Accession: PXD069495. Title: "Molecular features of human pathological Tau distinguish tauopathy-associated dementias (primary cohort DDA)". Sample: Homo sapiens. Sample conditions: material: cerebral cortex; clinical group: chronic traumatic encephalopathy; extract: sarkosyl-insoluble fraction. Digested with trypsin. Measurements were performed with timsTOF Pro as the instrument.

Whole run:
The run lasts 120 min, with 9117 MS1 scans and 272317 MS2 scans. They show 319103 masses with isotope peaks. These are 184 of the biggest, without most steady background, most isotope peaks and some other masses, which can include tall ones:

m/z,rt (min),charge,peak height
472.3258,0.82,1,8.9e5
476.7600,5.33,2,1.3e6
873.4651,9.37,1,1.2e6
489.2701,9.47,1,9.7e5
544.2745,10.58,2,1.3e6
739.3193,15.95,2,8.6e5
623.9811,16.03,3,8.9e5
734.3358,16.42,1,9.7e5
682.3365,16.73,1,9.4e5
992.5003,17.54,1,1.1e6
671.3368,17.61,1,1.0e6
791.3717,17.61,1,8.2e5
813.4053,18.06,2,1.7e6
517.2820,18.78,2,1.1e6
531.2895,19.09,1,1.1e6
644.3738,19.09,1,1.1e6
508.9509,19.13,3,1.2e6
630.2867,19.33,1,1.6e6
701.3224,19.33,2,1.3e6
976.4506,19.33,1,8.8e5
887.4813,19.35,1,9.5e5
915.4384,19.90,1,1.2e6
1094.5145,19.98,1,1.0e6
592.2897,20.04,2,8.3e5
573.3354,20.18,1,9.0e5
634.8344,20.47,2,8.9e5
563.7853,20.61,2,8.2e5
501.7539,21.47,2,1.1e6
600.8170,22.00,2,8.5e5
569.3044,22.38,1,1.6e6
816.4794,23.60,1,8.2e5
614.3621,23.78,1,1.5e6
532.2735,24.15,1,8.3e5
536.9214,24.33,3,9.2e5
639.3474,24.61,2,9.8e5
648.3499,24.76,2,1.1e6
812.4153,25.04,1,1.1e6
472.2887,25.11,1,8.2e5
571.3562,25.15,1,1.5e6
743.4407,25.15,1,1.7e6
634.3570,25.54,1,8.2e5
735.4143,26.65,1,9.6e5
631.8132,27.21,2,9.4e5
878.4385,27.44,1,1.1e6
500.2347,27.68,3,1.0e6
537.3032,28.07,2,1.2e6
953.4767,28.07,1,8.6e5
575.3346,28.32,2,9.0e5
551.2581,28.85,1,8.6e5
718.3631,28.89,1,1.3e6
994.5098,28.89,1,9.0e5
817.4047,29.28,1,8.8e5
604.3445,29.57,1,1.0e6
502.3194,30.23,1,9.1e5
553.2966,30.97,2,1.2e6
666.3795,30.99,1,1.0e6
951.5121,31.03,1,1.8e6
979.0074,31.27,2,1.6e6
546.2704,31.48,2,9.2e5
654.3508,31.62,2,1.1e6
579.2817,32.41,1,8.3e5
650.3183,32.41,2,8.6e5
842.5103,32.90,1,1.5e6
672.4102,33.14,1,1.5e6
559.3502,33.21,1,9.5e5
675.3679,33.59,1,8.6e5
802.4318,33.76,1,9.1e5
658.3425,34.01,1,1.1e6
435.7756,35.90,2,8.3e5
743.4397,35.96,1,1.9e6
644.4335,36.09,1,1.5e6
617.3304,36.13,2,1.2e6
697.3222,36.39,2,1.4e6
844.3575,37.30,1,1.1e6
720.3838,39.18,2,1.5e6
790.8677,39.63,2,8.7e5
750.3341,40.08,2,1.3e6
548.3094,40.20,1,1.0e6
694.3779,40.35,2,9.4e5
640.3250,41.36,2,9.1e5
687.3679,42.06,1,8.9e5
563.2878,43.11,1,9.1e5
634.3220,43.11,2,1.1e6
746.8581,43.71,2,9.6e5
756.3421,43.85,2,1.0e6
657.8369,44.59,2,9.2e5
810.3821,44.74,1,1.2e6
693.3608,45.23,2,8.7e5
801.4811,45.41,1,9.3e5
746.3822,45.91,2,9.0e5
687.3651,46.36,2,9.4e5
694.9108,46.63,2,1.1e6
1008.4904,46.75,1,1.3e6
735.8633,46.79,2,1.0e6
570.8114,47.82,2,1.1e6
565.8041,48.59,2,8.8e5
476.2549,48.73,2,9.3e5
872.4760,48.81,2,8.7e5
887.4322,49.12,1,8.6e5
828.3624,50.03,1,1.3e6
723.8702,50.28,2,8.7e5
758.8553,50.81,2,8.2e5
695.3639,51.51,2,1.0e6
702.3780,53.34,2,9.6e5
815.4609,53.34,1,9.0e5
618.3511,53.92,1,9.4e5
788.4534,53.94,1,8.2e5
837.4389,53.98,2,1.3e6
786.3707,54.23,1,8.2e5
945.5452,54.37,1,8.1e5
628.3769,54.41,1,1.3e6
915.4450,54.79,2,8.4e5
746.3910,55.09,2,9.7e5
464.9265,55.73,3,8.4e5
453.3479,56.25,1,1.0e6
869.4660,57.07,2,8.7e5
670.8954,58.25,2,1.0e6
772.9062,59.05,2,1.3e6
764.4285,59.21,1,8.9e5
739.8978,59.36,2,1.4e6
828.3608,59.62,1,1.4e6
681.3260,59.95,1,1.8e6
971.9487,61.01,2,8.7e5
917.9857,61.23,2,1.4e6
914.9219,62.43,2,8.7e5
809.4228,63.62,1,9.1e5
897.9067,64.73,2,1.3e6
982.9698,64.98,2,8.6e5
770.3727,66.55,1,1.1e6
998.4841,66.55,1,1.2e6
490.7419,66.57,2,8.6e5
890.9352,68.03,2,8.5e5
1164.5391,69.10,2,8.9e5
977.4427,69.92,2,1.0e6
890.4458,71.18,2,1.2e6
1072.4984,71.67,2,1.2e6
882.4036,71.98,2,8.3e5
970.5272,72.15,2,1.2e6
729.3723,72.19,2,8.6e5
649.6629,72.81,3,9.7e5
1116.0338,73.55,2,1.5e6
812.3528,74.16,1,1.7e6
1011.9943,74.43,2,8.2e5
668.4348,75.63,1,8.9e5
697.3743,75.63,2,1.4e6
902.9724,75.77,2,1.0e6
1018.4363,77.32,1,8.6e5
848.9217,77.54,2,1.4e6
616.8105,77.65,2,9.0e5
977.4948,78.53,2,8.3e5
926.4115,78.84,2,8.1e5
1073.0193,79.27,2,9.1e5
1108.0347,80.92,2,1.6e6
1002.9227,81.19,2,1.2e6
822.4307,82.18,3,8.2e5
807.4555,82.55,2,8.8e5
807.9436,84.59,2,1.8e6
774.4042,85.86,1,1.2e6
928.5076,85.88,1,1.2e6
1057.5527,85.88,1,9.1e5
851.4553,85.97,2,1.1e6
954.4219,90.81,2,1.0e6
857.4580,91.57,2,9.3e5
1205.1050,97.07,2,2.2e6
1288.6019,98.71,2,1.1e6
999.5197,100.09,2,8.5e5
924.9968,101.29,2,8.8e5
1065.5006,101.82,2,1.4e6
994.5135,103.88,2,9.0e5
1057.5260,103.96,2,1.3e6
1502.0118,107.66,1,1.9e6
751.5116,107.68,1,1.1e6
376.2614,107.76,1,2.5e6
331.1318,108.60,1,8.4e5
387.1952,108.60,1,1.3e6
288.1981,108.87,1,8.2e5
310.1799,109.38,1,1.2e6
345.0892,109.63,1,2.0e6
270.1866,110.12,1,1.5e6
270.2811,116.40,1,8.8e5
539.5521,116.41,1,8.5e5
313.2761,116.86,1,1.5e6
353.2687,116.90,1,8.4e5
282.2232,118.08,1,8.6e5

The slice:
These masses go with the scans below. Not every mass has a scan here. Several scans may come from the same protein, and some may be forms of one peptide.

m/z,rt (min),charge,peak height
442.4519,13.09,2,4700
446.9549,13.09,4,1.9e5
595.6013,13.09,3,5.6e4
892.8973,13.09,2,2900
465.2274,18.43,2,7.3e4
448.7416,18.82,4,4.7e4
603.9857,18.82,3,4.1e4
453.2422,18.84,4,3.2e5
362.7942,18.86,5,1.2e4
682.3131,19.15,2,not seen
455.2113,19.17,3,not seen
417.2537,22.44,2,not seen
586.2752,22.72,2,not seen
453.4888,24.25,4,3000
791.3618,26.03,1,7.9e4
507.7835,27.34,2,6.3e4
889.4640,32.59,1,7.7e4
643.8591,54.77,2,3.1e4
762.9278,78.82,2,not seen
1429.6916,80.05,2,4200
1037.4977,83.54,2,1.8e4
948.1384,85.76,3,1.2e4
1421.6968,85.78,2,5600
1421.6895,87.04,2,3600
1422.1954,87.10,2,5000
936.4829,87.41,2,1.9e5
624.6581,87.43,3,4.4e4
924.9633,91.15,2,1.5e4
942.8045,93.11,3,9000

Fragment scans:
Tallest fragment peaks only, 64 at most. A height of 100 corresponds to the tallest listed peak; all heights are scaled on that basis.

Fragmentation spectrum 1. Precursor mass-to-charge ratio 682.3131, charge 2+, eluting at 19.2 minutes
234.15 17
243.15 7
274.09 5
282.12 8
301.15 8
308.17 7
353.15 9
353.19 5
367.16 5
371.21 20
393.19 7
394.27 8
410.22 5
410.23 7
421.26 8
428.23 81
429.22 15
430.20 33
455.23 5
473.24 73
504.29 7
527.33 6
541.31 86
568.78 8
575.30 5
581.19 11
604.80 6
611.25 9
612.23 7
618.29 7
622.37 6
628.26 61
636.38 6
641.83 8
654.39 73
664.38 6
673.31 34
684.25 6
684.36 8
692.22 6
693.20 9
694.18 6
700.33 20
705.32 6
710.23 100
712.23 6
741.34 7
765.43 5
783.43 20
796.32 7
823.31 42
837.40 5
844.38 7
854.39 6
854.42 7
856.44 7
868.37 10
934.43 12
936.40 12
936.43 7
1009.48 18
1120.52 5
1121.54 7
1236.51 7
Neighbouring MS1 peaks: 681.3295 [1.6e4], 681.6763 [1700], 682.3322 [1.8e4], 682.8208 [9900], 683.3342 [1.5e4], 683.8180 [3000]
Ion assignments: {"710.23": "b6", "541.31": "y5", "428.23": "y4", "654.39": "y6", "823.31": "b7", "673.31": "p-H2O^2", "430.20": "b4", "371.21": "y3", "783.43": "y7", "234.15": "y2", "934.43": "y8", "936.40": "b8", "581.19": "b5", "693.20": "b6-NH3", "301.15": "b3", "421.26": "internal LLGH", "282.12": "internal GHS", "308.17": "internal LGH", "692.22": "b6-H2O", "636.38": "y6-H2O", "353.19": "y3-H2O", "410.22": "y4-H2O", "765.43": "y7-H2O"}
Ranking:
1. KGDEC(triox)ELLGHSK - 0.90

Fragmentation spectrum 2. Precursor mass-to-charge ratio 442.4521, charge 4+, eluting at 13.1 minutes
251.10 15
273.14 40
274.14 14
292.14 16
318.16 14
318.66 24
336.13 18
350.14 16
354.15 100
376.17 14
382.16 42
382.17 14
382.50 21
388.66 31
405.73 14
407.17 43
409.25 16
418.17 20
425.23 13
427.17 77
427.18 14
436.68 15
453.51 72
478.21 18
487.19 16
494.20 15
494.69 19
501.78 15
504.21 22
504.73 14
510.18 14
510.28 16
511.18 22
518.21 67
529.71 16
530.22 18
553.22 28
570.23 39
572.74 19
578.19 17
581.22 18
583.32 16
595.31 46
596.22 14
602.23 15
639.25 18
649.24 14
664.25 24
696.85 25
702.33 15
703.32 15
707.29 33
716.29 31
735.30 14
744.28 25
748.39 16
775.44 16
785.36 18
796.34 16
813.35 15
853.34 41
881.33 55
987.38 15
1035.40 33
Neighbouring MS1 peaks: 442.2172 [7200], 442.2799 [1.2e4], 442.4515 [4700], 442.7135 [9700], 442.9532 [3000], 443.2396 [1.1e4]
Ion assignments: no assignments
Ranking: no confident match

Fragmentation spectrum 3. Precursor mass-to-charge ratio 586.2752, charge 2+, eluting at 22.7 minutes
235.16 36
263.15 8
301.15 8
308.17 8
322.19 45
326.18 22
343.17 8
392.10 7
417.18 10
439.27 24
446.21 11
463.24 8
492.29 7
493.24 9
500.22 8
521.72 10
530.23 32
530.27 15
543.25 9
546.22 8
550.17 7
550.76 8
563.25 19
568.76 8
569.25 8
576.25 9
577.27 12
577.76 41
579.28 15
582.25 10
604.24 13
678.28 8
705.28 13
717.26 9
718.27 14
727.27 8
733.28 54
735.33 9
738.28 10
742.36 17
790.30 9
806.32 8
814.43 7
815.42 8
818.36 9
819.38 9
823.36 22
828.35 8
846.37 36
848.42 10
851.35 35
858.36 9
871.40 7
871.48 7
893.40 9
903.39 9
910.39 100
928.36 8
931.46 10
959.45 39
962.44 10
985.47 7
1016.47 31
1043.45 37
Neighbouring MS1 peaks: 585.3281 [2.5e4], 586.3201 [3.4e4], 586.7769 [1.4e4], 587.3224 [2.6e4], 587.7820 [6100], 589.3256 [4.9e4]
Ion assignments: {"733.28": "b6", "577.76": "p-NH3^2", "959.45": "b8", "1043.45": "y9", "846.37": "b7", "1016.47": "b9", "439.27": "y4", "326.18": "y3", "530.27": "internal C(pam)ELL", "604.24": "b5", "577.27": "p-H2O^2", "417.18": "internal C(pam)EL", "931.46": "a8", "301.15": "b3", "308.17": "y3-H2O", "500.22": "b9-NH3^2", "546.22": "internal EC(pam)EL", "828.35": "b7-H2O", "871.40": "y7"}
Ranking:
1. KGDEC(pam)ELLGH - 0.99

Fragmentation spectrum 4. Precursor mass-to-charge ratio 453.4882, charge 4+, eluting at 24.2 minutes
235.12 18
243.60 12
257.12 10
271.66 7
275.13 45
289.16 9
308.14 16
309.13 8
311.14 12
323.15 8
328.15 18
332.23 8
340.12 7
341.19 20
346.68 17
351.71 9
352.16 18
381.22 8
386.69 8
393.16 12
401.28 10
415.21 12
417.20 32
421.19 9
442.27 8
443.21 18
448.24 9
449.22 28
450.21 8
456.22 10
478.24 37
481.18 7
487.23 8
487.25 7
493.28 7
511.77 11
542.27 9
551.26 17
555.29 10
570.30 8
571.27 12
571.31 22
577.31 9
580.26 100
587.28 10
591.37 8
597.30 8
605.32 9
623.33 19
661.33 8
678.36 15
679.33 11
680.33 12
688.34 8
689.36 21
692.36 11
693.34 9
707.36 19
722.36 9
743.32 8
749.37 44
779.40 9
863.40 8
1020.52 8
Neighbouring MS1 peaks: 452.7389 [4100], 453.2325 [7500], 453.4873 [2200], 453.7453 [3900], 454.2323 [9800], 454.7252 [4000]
Ion assignments: {"749.37": "y7", "478.24": "b4", "449.22": "internal PHVN(deam)", "341.19": "y3", "352.16": "internal HVN(deam)", "346.68": "y6^2", "678.36": "b13^2", "692.36": "y6", "456.22": "y4", "555.29": "y5", "577.31": "b5", "289.16": "b5^2", "1020.52": "y10"}
Ranking:
1. DKPHVN(deam)VGTIGHVDHGK - 0.65
2. DKPHVNVGTIGHVDHGK selected as M+1 - 0.30

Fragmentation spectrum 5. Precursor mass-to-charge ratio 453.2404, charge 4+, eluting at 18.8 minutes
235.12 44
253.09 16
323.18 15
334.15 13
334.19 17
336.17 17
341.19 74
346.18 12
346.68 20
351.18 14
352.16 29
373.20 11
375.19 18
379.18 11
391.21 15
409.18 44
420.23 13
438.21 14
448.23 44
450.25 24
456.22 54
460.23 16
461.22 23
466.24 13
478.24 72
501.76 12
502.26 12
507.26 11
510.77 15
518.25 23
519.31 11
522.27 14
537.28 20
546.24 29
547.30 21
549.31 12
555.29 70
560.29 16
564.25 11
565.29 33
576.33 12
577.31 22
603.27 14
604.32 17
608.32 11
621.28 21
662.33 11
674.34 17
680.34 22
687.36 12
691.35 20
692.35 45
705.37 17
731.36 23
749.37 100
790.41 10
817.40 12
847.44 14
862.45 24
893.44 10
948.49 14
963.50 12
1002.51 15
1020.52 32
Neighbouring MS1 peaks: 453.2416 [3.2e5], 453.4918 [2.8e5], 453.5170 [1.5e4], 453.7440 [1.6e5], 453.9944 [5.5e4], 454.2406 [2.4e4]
Ion assignments: {"749.37": "y7", "341.19": "y3", "478.24": "b4", "555.29": "y5", "456.22": "y4", "692.35": "y6", "235.12": "internal PH", "448.23": "internal PHVN", "409.18": "internal GHVD", "1020.52": "y10", "352.16": "internal HVD", "450.25": "a4", "862.45": "y8", "461.22": "b4-NH3", "731.36": "y7-H2O", "577.31": "b5", "547.30": "internal PHVNV", "537.28": "y5-H2O", "346.68": "y6^2", "691.35": "b6", "375.19": "y7^2", "604.32": "internal PHVNVG", "674.34": "b6-NH3", "334.19": "internal PHV", "560.29": "y11^2", "253.09": "internal DH", "460.23": "b4-H2O", "1002.51": "y10-H2O", "510.77": "y10^2", "323.18": "y3-H2O", "948.49": "b9", "438.21": "y4-H2O", "847.44": "b8", "351.18": "internal HVN", "466.24": "b9-NH3^2", "963.50": "y9", "346.18": "b6^2", "502.26": "y10-H2O^2 13C", "501.76": "y10-H2O^2", "549.31": "a5", "608.32": "y12-H2O^2"}
Ranking:
1. DKPHVNVGTIGHVDHGK - 0.99

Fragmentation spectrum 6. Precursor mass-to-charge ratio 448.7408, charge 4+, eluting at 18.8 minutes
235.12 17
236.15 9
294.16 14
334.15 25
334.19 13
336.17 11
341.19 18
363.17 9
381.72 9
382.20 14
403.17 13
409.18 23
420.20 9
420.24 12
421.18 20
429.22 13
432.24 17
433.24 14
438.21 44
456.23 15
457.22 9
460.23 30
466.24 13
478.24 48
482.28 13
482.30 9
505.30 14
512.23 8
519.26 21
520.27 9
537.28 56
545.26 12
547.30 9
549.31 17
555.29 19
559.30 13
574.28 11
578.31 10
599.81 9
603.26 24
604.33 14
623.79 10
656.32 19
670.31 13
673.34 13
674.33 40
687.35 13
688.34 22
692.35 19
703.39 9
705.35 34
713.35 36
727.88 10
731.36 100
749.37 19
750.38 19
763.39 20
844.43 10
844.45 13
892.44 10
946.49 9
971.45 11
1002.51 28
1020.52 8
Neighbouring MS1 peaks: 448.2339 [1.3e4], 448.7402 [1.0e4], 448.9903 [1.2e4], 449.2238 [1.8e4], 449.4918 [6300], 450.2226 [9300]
Ion assignments: no assignments
Ranking: not identified

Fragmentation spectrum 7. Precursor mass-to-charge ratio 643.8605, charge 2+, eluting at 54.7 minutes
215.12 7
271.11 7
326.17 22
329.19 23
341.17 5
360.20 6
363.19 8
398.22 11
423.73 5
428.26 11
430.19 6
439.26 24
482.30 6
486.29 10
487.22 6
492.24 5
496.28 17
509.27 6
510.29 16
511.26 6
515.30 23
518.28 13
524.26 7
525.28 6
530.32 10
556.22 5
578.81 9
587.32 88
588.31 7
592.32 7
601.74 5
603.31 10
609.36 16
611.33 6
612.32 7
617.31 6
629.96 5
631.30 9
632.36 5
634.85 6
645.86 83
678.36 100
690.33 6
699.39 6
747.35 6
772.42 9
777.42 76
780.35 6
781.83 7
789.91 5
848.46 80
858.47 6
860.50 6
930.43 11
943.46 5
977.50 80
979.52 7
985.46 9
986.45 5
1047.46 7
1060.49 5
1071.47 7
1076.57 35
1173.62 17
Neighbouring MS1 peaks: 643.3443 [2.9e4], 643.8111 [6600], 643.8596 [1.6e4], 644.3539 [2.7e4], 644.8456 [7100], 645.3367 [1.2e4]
Ion assignments: {"678.36": "y6", "587.32": "y11^2", "977.50": "y9", "848.46": "y8", "777.42": "y7", "1076.57": "y10", "439.26": "b4", "329.19": "y3", "515.30": "y5", "326.17": "internal PVE", "496.28": "internal PVEAV", "1173.62": "y11", "609.36": "b6", "510.29": "b5", "428.26": "y4", "578.81": "y11-NH3^2", "772.42": "b7", "482.30": "a5", "634.85": "p-H2O^2"}
Ranking:
1. LPVEAVYSVPGR - 0.99

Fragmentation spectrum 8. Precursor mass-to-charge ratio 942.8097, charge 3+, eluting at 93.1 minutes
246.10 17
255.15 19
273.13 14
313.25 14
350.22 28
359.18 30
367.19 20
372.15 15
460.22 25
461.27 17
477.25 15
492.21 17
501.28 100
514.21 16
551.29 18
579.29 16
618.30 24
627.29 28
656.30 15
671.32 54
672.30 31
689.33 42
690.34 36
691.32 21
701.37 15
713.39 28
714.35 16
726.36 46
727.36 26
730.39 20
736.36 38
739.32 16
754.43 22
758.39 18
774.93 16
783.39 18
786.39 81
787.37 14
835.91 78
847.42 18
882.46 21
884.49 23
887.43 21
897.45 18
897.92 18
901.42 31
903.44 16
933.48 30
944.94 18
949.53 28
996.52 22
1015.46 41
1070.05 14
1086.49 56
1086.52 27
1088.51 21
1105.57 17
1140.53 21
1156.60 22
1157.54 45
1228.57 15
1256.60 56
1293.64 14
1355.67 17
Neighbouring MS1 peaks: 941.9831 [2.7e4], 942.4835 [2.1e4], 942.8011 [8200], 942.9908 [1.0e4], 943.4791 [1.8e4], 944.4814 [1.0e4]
Ion assignments: {"501.28": "y4", "1256.60": "y12", "1086.49": "y10", "671.32": "b7-H2O", "726.36": "y14-NH3^2", "1157.54": "y11", "689.33": "b7", "1015.46": "y9", "672.30": "b7-NH3", "901.42": "y8", "359.18": "b3", "460.22": "b4", "618.30": "b6", "1140.53": "y11-NH3", "1355.67": "y13", "372.15": "internal AAND"}
Ranking:
1. NMITGTAPLDGC(pam)ILVVAANDGPMPQTR - 0.90

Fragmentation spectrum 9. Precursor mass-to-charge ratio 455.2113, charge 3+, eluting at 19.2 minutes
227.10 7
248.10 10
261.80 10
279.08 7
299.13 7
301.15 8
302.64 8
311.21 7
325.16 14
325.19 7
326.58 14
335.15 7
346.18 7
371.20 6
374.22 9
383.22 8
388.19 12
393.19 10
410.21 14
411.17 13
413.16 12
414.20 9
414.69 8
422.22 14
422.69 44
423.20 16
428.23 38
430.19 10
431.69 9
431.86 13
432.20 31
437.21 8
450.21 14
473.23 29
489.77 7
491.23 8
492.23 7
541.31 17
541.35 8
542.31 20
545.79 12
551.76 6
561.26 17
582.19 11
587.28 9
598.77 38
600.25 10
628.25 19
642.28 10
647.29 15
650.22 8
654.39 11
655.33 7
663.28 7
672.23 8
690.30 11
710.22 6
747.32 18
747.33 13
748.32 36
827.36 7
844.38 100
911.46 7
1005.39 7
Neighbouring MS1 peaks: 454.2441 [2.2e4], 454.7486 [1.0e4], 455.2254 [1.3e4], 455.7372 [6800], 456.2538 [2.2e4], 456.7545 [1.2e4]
The same neutral mass as scan 1, in a different charge state and at about the same time. Recurring here: scan 1's b3, b4, b6, y3, y5 and y6.
Ion assignments: {"541.31": "y5", "410.21": "y4-H2O", "413.16": "b4-NH3", "654.39": "y6", "430.19": "b4", "600.25": "b11-H2O^2", "383.22": "y7-H2O^2", "301.15": "b3", "371.20": "y3", "710.22": "b6"}
Ranking:
1. KGDEC(triox)ELLGHSK - 0.75

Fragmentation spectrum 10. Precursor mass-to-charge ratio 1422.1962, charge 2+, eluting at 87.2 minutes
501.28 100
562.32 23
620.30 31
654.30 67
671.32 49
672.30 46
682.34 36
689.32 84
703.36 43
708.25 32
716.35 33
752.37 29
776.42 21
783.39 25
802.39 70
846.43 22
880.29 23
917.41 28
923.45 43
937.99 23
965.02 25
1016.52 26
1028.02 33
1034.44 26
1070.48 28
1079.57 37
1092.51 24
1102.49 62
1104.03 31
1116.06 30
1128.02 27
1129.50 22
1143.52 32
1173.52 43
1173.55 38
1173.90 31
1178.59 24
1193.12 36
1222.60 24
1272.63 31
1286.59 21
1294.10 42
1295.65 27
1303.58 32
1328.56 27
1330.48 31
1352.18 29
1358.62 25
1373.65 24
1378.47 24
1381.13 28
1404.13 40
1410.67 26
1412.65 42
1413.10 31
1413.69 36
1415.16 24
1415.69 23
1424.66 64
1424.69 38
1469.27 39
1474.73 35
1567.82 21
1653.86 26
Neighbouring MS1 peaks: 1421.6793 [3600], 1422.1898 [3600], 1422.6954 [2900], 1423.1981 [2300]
Ion assignments: {"501.28": "y4", "689.32": "b7", "802.39": "y7", "1102.49": "y10", "671.32": "b7-H2O", "672.30": "b7-NH3", "1173.52": "y11", "1104.03": "y21-H2O^2", "917.41": "y8", "1358.62": "b13"}
Ranking:
1. NMITGTAPLDGC(pam)ILVVAANDGPM(ox)PQTR selected as M+1 - 0.55

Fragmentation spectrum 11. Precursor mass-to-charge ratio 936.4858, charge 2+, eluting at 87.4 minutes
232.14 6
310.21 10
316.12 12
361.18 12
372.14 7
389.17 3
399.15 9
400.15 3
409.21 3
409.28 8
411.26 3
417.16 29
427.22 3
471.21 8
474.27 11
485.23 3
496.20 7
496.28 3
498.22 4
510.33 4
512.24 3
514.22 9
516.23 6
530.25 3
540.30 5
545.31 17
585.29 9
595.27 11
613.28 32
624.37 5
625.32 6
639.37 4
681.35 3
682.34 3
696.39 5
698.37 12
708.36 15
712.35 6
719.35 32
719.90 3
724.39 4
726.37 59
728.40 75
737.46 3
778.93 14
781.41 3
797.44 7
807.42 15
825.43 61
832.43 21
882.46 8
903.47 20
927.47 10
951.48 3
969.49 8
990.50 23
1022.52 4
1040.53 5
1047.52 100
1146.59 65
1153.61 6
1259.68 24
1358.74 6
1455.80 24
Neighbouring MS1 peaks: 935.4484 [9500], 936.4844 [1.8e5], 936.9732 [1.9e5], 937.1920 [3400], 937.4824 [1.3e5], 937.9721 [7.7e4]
Ion assignments: {"1047.52": "y10", "728.40": "y14^2", "1146.59": "y11", "825.43": "b8", "726.37": "b7", "719.35": "y6", "613.28": "b6", "417.16": "b4", "1455.80": "y14", "1259.68": "y12", "990.50": "y9", "832.43": "y7", "903.47": "y8", "545.31": "y5", "708.36": "b7-H2O", "807.42": "b8-H2O", "778.93": "y15^2", "698.37": "a7", "316.12": "b3", "361.18": "y3", "474.27": "y4", "595.27": "b6-H2O", "310.21": "internal PVI", "927.47": "p-H2O^2", "399.15": "b4-H2O", "514.22": "b5", "585.29": "a6", "882.46": "b9", "969.49": "b10", "409.28": "internal PVIV", "797.44": "a8", "496.20": "b5-H2O", "1153.61": "b12", "232.14": "y2", "1358.74": "y13", "1040.53": "b11", "1022.52": "b11-H2O", "427.22": "internal ETPV", "411.26": "internal TPVI", "389.17": "a4", "951.48": "b10-H2O"}
Ranking:
1. GEETPVIVGSALC(pam)ALEGR - 0.99

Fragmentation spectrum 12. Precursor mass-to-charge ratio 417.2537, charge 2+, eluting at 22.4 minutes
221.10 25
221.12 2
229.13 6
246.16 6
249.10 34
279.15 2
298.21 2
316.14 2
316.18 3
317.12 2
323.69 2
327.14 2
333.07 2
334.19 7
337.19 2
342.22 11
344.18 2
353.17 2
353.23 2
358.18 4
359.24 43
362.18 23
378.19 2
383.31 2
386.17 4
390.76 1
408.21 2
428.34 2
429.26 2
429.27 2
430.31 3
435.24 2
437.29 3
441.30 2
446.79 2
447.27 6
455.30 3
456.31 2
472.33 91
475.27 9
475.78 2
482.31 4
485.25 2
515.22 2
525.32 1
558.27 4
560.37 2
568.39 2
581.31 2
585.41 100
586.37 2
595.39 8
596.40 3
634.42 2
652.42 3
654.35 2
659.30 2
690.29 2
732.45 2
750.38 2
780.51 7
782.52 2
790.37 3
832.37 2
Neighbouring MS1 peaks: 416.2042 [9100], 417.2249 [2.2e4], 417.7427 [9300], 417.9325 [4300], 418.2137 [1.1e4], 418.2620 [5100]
Ion assignments: {"585.41": "y5", "472.33": "y4", "359.24": "y3", "249.10": "b2", "221.10": "a2", "362.18": "b3", "342.22": "y3-NH3", "475.27": "b4", "334.19": "a3", "229.13": "y2-NH3", "246.16": "y2", "447.27": "a4", "455.30": "y4-NH3", "298.21": "internal LLA", "344.18": "b3-H2O", "568.39": "y5-NH3"}
Ranking:
1. (pyro)-EHLLLAR - 0.70

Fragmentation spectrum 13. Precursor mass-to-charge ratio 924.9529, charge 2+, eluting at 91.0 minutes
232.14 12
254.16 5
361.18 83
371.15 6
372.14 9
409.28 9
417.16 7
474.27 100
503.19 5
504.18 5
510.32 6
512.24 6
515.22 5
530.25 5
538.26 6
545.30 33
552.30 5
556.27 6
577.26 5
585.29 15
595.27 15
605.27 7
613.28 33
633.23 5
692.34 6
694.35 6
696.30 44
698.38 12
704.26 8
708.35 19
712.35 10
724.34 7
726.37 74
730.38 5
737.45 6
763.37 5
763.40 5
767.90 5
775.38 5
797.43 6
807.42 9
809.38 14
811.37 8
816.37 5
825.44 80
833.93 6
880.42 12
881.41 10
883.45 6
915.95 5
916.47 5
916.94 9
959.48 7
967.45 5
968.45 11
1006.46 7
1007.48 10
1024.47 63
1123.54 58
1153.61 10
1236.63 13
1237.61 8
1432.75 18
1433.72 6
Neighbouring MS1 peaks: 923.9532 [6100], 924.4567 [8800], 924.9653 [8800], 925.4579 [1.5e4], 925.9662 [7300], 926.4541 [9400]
Against scan 11, the neutral mass is about 23.07 Da lighter. The peaks in common include scan 11's b6, b7, b8, b12, y2, y3, y4 and y5. Shifted by that mass: scan 11's y6 to 696.30, y7 to 809.38, y8 to 880.42, y9 to 967.45, y10 to 1024.47.
Ion assignments: {"474.27": "y4", "361.18": "y3", "825.44": "b8", "726.37": "b7", "1024.47": "y10", "1123.54": "y11", "696.30": "y6", "613.28": "b6", "545.30": "y5", "708.35": "b7-H2O", "1432.75": "y14", "595.27": "b6-H2O", "585.29": "a6", "809.38": "y7", "1236.63": "y12", "880.42": "y8", "232.14": "y2", "698.38": "a7", "1153.61": "b12", "409.28": "internal PVIV", "807.42": "b8-H2O", "1006.46": "y10-H2O", "417.16": "b4", "915.95": "p-H2O^2", "967.45": "y9"}
Ranking:
1. GEETPVIVGSALC(triox)ALEGR - 0.90

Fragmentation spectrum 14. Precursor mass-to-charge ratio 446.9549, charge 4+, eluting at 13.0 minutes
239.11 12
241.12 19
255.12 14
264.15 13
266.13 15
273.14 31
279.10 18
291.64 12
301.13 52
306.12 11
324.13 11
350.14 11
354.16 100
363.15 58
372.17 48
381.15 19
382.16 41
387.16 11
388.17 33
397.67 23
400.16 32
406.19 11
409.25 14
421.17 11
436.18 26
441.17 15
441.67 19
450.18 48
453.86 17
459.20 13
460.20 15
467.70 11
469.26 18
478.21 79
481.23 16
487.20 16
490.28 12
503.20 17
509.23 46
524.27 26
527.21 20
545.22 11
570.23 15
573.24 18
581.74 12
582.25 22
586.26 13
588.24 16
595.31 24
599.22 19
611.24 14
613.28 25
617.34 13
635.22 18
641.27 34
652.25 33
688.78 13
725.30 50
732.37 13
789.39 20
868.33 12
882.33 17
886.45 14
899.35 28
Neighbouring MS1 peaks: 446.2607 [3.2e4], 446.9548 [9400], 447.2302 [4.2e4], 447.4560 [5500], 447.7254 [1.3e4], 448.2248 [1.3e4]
Ion assignments: {"354.16": "b3-H2O", "478.21": "internal PGHAD", "363.15": "b6^2", "301.13": "b2", "725.30": "b6", "450.18": "b7^2", "372.17": "b3", "509.23": "b4", "641.27": "internal PGHADY", "273.14": "a2", "899.35": "b7", "524.27": "y4", "595.31": "y5", "789.39": "y7", "527.21": "b9^2", "381.15": "internal GHAD", "487.20": "internal HADY", "481.23": "a4", "441.17": "b7-H2O^2", "266.13": "internal GHA", "409.25": "y3", "255.12": "b4^2", "886.45": "y8", "732.37": "y6", "688.78": "b12^2", "239.11": "internal HT", "421.17": "b11^3", "350.14": "internal ADY", "324.13": "internal HAD"}
Ranking:
1. HYAHTDC(pam)PGHADYVK - 0.99

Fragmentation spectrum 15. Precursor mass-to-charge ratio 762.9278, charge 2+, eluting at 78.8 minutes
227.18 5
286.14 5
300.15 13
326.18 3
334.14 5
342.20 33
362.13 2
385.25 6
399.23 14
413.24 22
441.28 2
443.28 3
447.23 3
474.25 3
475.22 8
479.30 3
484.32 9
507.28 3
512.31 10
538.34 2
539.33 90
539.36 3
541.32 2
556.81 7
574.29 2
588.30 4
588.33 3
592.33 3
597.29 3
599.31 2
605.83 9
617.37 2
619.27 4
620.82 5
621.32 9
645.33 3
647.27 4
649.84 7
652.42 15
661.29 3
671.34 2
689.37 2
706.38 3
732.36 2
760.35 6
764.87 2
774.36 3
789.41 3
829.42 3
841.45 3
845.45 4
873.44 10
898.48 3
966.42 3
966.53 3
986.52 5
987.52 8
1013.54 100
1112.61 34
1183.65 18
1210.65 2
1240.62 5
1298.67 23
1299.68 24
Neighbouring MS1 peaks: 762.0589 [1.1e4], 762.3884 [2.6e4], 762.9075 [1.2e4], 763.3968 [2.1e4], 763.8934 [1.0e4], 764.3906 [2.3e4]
Ion assignments: {"1013.54": "y9", "539.33": "y5", "1112.61": "y10", "342.20": "b3", "1299.68": "y12 13C", "1298.67": "y12", "413.24": "b4", "1183.65": "y11", "652.42": "y6", "399.23": "internal LDAV", "300.15": "internal LDA", "512.31": "b5", "873.44": "b8", "484.32": "a5", "475.22": "internal DT(-h2o)YI", "649.84": "y12^2", "556.81": "y10^2", "385.25": "a4", "286.14": "internal DAV", "986.52": "b9", "845.45": "a8", "507.28": "y9^2", "592.33": "y11^2", "706.38": "y13^2", "326.18": "y3-NH3"}
Ranking:
1. LLDAVDT(-h2o)YIPVPAR - 0.55
2. LLDAVD(-h2o)TYIPVPAR - 0.35

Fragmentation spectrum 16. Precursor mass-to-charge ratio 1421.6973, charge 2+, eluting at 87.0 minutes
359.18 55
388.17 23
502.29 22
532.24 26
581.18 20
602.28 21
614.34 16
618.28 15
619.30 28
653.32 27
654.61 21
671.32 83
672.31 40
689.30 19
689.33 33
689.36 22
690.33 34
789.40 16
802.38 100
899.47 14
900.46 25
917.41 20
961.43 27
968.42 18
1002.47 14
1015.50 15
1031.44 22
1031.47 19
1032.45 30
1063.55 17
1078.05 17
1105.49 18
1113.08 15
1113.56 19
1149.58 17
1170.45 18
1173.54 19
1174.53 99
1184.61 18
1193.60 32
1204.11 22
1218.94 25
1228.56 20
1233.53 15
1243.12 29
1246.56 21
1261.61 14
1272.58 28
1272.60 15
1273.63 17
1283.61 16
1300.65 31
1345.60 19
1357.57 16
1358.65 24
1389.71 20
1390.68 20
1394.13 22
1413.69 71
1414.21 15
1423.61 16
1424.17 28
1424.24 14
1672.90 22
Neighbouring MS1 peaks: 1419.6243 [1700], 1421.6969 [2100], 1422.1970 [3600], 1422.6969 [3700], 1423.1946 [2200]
Relative to scan 8, this peptide measures about 15.97 Da heavier. Recurring here: scan 8's b3, b6 and b7. Moved by the same mass: scan 8's y8 to 917.41, y12 to 1272.60.
Ion assignments: {"802.38": "y7", "671.32": "b7-H2O", "359.18": "b3", "672.31": "b7-NH3", "689.33": "b7", "1358.65": "b13", "917.41": "y8", "1031.47": "y9", "1173.54": "y11", "1113.08": "y21^2", "1272.60": "y12", "618.28": "b6", "899.47": "b9"}
Ranking:
1. NMITGTAPLDGC(pam)ILVVAANDGPM(ox)PQTR - 0.90

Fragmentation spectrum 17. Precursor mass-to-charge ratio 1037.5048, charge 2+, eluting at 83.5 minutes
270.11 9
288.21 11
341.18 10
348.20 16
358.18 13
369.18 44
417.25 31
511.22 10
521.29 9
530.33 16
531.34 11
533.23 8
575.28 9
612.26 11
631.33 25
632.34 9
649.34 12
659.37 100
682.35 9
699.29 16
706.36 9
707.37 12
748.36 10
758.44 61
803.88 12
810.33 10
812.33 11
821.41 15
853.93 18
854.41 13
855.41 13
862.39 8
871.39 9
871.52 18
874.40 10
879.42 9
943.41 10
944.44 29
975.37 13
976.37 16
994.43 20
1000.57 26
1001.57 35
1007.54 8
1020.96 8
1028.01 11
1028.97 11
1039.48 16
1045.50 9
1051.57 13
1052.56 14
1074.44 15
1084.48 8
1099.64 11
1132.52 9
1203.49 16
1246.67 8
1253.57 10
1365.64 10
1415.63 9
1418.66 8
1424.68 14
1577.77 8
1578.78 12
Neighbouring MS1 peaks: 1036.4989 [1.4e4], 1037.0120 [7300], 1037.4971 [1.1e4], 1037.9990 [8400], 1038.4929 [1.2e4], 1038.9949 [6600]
Ion assignments: {"659.37": "y5", "758.44": "y6", "417.25": "y3", "1000.57": "y8", "871.52": "y7", "530.33": "y4", "976.37": "b9 13C", "1074.44": "b10", "975.37": "b9", "1099.64": "y9", "1415.63": "b13"}
Ranking:
1. (fo)-ADAVQDSEMVELVELEIR - 0.30

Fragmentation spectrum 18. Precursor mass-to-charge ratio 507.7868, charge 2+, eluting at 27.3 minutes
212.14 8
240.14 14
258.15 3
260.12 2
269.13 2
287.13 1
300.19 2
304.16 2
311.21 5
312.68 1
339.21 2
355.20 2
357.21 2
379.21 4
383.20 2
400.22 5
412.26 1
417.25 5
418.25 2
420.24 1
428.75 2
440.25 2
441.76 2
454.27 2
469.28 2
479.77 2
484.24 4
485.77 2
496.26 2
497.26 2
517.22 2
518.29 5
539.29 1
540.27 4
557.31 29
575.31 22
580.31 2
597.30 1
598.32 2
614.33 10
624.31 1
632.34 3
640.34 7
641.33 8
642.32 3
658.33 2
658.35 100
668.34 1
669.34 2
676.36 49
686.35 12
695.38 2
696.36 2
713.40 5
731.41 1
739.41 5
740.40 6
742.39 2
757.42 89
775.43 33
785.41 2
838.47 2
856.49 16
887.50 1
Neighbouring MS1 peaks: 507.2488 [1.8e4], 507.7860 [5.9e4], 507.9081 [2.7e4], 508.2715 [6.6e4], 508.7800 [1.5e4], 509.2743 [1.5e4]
Ion assignments: {"658.35": "y6", "757.42": "y7", "557.31": "y5-H2O", "575.31": "y5", "856.49": "y8", "240.14": "b3-H2O", "641.33": "y6-NH3", "640.34": "y6-H2O", "740.40": "y7-NH3", "518.29": "y4", "739.41": "y7-H2O", "417.25": "y3", "400.22": "y3-NH3", "379.21": "y7^2", "258.15": "b3", "304.16": "y2", "598.32": "b7", "440.25": "b5", "339.21": "b4-H2O", "428.75": "y8^2", "357.21": "b4", "838.47": "y8-H2O", "300.19": "internal TVV", "580.31": "b7-H2O", "287.13": "y2-NH3"}
Ranking:
1. GTVVT(-h2o)GTLER - 0.80
2. GTVVTGT(-h2o)LER - 0.05

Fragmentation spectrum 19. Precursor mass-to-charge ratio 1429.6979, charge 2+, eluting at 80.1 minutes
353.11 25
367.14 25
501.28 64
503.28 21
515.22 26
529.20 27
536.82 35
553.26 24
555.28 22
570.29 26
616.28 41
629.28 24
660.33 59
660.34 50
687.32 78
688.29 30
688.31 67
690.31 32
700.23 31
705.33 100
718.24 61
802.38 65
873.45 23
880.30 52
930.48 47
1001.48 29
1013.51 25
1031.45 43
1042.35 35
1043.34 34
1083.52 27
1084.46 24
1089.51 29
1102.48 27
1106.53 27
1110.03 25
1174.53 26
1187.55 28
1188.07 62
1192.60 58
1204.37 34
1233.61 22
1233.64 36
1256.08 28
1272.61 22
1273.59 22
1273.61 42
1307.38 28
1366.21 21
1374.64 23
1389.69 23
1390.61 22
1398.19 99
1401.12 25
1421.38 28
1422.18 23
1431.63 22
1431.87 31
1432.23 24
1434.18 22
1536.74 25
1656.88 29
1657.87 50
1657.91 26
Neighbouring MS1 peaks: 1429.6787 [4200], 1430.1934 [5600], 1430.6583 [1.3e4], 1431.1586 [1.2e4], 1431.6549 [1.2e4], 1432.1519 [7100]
Relative to scan 16, this peptide measures about 16.00 Da heavier. Shared peaks include that scan's y9 and y12. Shifted by that mass: scan 16's b7 to 705.33, b13 to 1374.64.
Ion assignments: {"705.33": "b7", "687.32": "b7-H2O", "802.38": "b8", "501.28": "y4", "1031.45": "y9", "616.28": "b6-H2O", "688.29": "b7-NH3", "1102.48": "y10", "570.29": "b6-CH4SO", "515.22": "b5-H2O", "1374.64": "b13", "1272.61": "y12", "1233.61": "y24-H2O^2"}
Ranking:
1. NM(ox)ITGTAPLDGC(pam)ILVVAANDGPM(ox)PQTR - 0.90

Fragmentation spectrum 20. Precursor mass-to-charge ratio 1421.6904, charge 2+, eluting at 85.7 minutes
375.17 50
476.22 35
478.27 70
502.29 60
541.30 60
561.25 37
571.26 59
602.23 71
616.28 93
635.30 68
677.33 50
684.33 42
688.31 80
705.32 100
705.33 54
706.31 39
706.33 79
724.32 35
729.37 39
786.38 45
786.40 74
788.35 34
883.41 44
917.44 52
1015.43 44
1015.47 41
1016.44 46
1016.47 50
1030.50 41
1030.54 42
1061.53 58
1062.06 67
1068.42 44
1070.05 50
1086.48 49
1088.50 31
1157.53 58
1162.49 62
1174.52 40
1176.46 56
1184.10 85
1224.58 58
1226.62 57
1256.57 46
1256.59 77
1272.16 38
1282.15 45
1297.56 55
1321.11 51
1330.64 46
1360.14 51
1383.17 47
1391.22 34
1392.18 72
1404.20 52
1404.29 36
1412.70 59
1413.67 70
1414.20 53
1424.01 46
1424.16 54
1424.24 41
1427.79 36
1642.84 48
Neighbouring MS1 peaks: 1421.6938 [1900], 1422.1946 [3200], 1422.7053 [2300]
Against scan 8, this peptide measures about 15.96 Da heavier. Shared peaks include that scan's y9, y11 and y12.
Ion assignments: {"705.32": "b7", "616.28": "b6-H2O", "1184.10": "y23^2", "1256.59": "y12", "786.40": "y7", "1412.70": "p-H2O^2", "1157.53": "y11", "375.17": "b3", "1016.47": "y9 13C", "677.33": "a7", "1282.15": "y25-H2O^2", "883.41": "y8-H2O", "1015.47": "y9", "1030.50": "b10", "729.37": "y6", "476.22": "b4"}
Ranking:
1. NM(ox)ITGTAPLDGC(pam)ILVVAANDGPMPQTR - 0.90

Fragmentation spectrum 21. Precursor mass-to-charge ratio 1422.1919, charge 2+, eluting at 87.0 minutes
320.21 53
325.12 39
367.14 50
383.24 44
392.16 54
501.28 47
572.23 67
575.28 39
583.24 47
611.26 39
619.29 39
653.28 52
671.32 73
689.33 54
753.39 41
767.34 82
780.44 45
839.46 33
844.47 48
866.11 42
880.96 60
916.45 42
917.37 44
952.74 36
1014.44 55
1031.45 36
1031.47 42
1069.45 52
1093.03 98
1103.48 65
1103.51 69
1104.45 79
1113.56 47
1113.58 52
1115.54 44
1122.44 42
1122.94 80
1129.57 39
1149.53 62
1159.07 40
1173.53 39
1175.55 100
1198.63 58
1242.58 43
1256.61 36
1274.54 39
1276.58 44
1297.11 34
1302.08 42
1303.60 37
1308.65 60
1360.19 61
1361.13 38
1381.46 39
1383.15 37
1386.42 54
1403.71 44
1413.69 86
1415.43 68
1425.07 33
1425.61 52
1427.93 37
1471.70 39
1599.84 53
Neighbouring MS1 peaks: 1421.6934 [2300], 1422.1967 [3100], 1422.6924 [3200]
Ion assignments: {"671.32": "b7-H2O", "1014.44": "y9-NH3", "689.33": "b7", "501.28": "y4", "1031.47": "y9", "1173.53": "y11"}
Ranking:
1. NMITGTAPLDGC(pam)ILVVAANDGPM(ox)PQTR selected as M+1 - 0.30

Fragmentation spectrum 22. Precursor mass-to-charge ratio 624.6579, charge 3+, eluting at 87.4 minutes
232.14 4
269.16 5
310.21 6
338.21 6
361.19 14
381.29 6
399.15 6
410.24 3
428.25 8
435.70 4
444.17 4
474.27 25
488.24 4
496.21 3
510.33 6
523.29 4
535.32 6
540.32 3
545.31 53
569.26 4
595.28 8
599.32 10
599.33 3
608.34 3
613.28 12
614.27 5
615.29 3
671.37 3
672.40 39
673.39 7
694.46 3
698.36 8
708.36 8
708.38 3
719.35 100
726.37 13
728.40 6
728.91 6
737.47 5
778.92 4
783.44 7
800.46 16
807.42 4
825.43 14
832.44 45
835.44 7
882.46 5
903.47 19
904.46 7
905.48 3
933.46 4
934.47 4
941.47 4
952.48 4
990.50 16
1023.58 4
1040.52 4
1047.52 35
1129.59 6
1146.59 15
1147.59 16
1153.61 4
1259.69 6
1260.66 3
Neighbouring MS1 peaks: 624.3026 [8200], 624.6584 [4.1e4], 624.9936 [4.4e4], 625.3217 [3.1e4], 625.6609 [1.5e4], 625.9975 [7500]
The same neutral mass as scan 11, in a different charge state and at about the same time. Recurring here: that scan's y7, y8, y9, y10, y11, y12, y14^2 and y15^2.
Ion assignments: {"719.35": "y6", "545.31": "y5", "832.44": "y7", "1047.52": "y10", "474.27": "y4", "903.47": "y8", "990.50": "y9", "1147.59": "y11 13C", "1146.59": "y11", "361.19": "y3", "825.43": "b8", "726.37": "b7", "613.28": "b6", "708.36": "b7-H2O", "595.28": "b6-H2O", "399.15": "b4-H2O", "1129.59": "y11-NH3", "1259.69": "y12", "728.40": "y14^2", "310.21": "internal PVI", "882.46": "b9", "1040.52": "b11", "232.14": "y2", "807.42": "b8-H2O", "1153.61": "b12", "778.92": "y15^2", "671.37": "y13-NH3^2", "496.21": "b5-H2O"}
Ranking:
1. GEETPVIVGSALC(pam)ALEGR - 0.99

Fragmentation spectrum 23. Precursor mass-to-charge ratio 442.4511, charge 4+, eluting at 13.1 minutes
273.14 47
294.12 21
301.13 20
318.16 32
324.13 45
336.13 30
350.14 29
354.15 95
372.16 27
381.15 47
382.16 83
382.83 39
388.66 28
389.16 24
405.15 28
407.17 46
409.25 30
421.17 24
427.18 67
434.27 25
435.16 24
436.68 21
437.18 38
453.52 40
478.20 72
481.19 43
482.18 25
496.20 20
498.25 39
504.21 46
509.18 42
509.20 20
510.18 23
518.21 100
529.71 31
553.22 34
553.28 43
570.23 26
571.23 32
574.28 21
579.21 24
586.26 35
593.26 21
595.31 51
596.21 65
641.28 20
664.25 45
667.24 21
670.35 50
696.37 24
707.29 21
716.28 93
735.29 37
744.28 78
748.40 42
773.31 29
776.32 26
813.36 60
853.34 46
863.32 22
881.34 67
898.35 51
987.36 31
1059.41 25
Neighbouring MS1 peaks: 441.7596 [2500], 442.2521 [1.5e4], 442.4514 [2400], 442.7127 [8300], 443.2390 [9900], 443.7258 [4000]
Compared with scan 14, this peptide measures about 18.02 Da lighter. Recurring here: scan 14's b2, b3, y3 and y5. Shifted by that mass, divided by the ion's charge: scan 14's b6 to 707.29, b6^2 to 354.15, b7 to 881.34, b9^2 to 518.21.
Ion assignments: {"518.21": "b9^2", "354.15": "b6^2", "478.20": "internal PGHAD", "881.34": "b7", "595.31": "y5", "381.15": "internal GHAD", "273.14": "a2", "853.34": "a7", "407.17": "internal AHT(-h2o)D", "324.13": "internal HAD", "453.52": "b12^3", "409.25": "y3", "336.13": "internal HT(-h2o)D", "350.14": "internal ADY", "372.16": "b3", "510.18": "internal HT(-h2o)DC(pam)", "863.32": "b7-H2O", "707.29": "b6", "301.13": "b2", "509.20": "b9-H2O^2"}
Ranking:
1. HYAHT(-h2o)DC(pam)PGHADYVK - 0.55
2. HYAHTD(-h2o)C(pam)PGHADYVK - 0.30

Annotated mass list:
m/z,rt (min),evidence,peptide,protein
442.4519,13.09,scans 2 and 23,HYAHT(-h2o)DC(pam)PGHADYVK (site uncertain),TUFM
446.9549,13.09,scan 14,HYAHTDC(pam)PGHADYVK,TUFM
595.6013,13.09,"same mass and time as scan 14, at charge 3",HYAHTDC(pam)PGHADYVK,TUFM
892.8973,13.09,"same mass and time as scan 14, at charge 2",HYAHTDC(pam)PGHADYVK,TUFM
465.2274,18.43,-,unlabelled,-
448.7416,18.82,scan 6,unlabelled,-
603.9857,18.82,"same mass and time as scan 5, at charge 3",DKPHVNVGTIGHVDHGK,TUFM
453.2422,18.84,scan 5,DKPHVNVGTIGHVDHGK,TUFM
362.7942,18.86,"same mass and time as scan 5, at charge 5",DKPHVNVGTIGHVDHGK,TUFM
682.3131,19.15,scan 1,KGDEC(triox)ELLGHSK,TUFM
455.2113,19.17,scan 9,KGDEC(triox)ELLGHSK (uncertain),"TUFM, if the peptide is right"
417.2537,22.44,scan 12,(pyro)-EHLLLAR (uncertain),"TUFM, if the peptide is right"
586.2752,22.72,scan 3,KGDEC(pam)ELLGH,TUFM
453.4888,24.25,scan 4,DKPHVN(deam)VGTIGHVDHGK (uncertain),TUFM
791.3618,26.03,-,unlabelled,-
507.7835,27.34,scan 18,GTVVT(-h2o)GTLER (site uncertain),TUFM
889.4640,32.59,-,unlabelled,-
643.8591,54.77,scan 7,LPVEAVYSVPGR,TUFM
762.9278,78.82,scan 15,LLDAVDT(-h2o)YIPVPAR (site uncertain),TUFM
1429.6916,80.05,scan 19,NM(ox)ITGTAPLDGC(pam)ILVVAANDGPM(ox)PQTR,TUFM
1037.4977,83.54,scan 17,(fo)-ADAVQDSEMVELVELEIR (only a guess),"TUFM, if the peptide is right"
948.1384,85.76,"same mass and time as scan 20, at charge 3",NM(ox)ITGTAPLDGC(pam)ILVVAANDGPMPQTR,TUFM
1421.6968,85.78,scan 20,NM(ox)ITGTAPLDGC(pam)ILVVAANDGPMPQTR,TUFM
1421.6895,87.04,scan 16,NMITGTAPLDGC(pam)ILVVAANDGPM(ox)PQTR,TUFM
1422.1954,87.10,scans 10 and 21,NMITGTAPLDGC(pam)ILVVAANDGPM(ox)PQTR selected as M+1 (uncertain),"TUFM, if the peptide is right"
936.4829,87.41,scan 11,GEETPVIVGSALC(pam)ALEGR,TUFM
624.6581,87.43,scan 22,GEETPVIVGSALC(pam)ALEGR,TUFM
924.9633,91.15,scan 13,GEETPVIVGSALC(triox)ALEGR,TUFM
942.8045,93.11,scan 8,NMITGTAPLDGC(pam)ILVVAANDGPMPQTR,TUFM

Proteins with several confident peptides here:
- Scans 1, 3, 4, 5, 7, 8, 11, 13, 14, 15, 16, 18, 19, 20, 22 and 23: 9 peptides of Elongation factor Tu, mitochondrial (TUFM, P49411). These scans cover residues 57-73, 124-165, 213-230, 242-255, 263-284 and 289-300 of its 455 residues. Scans 9, 10, 12, 17 and 21 may belong here too.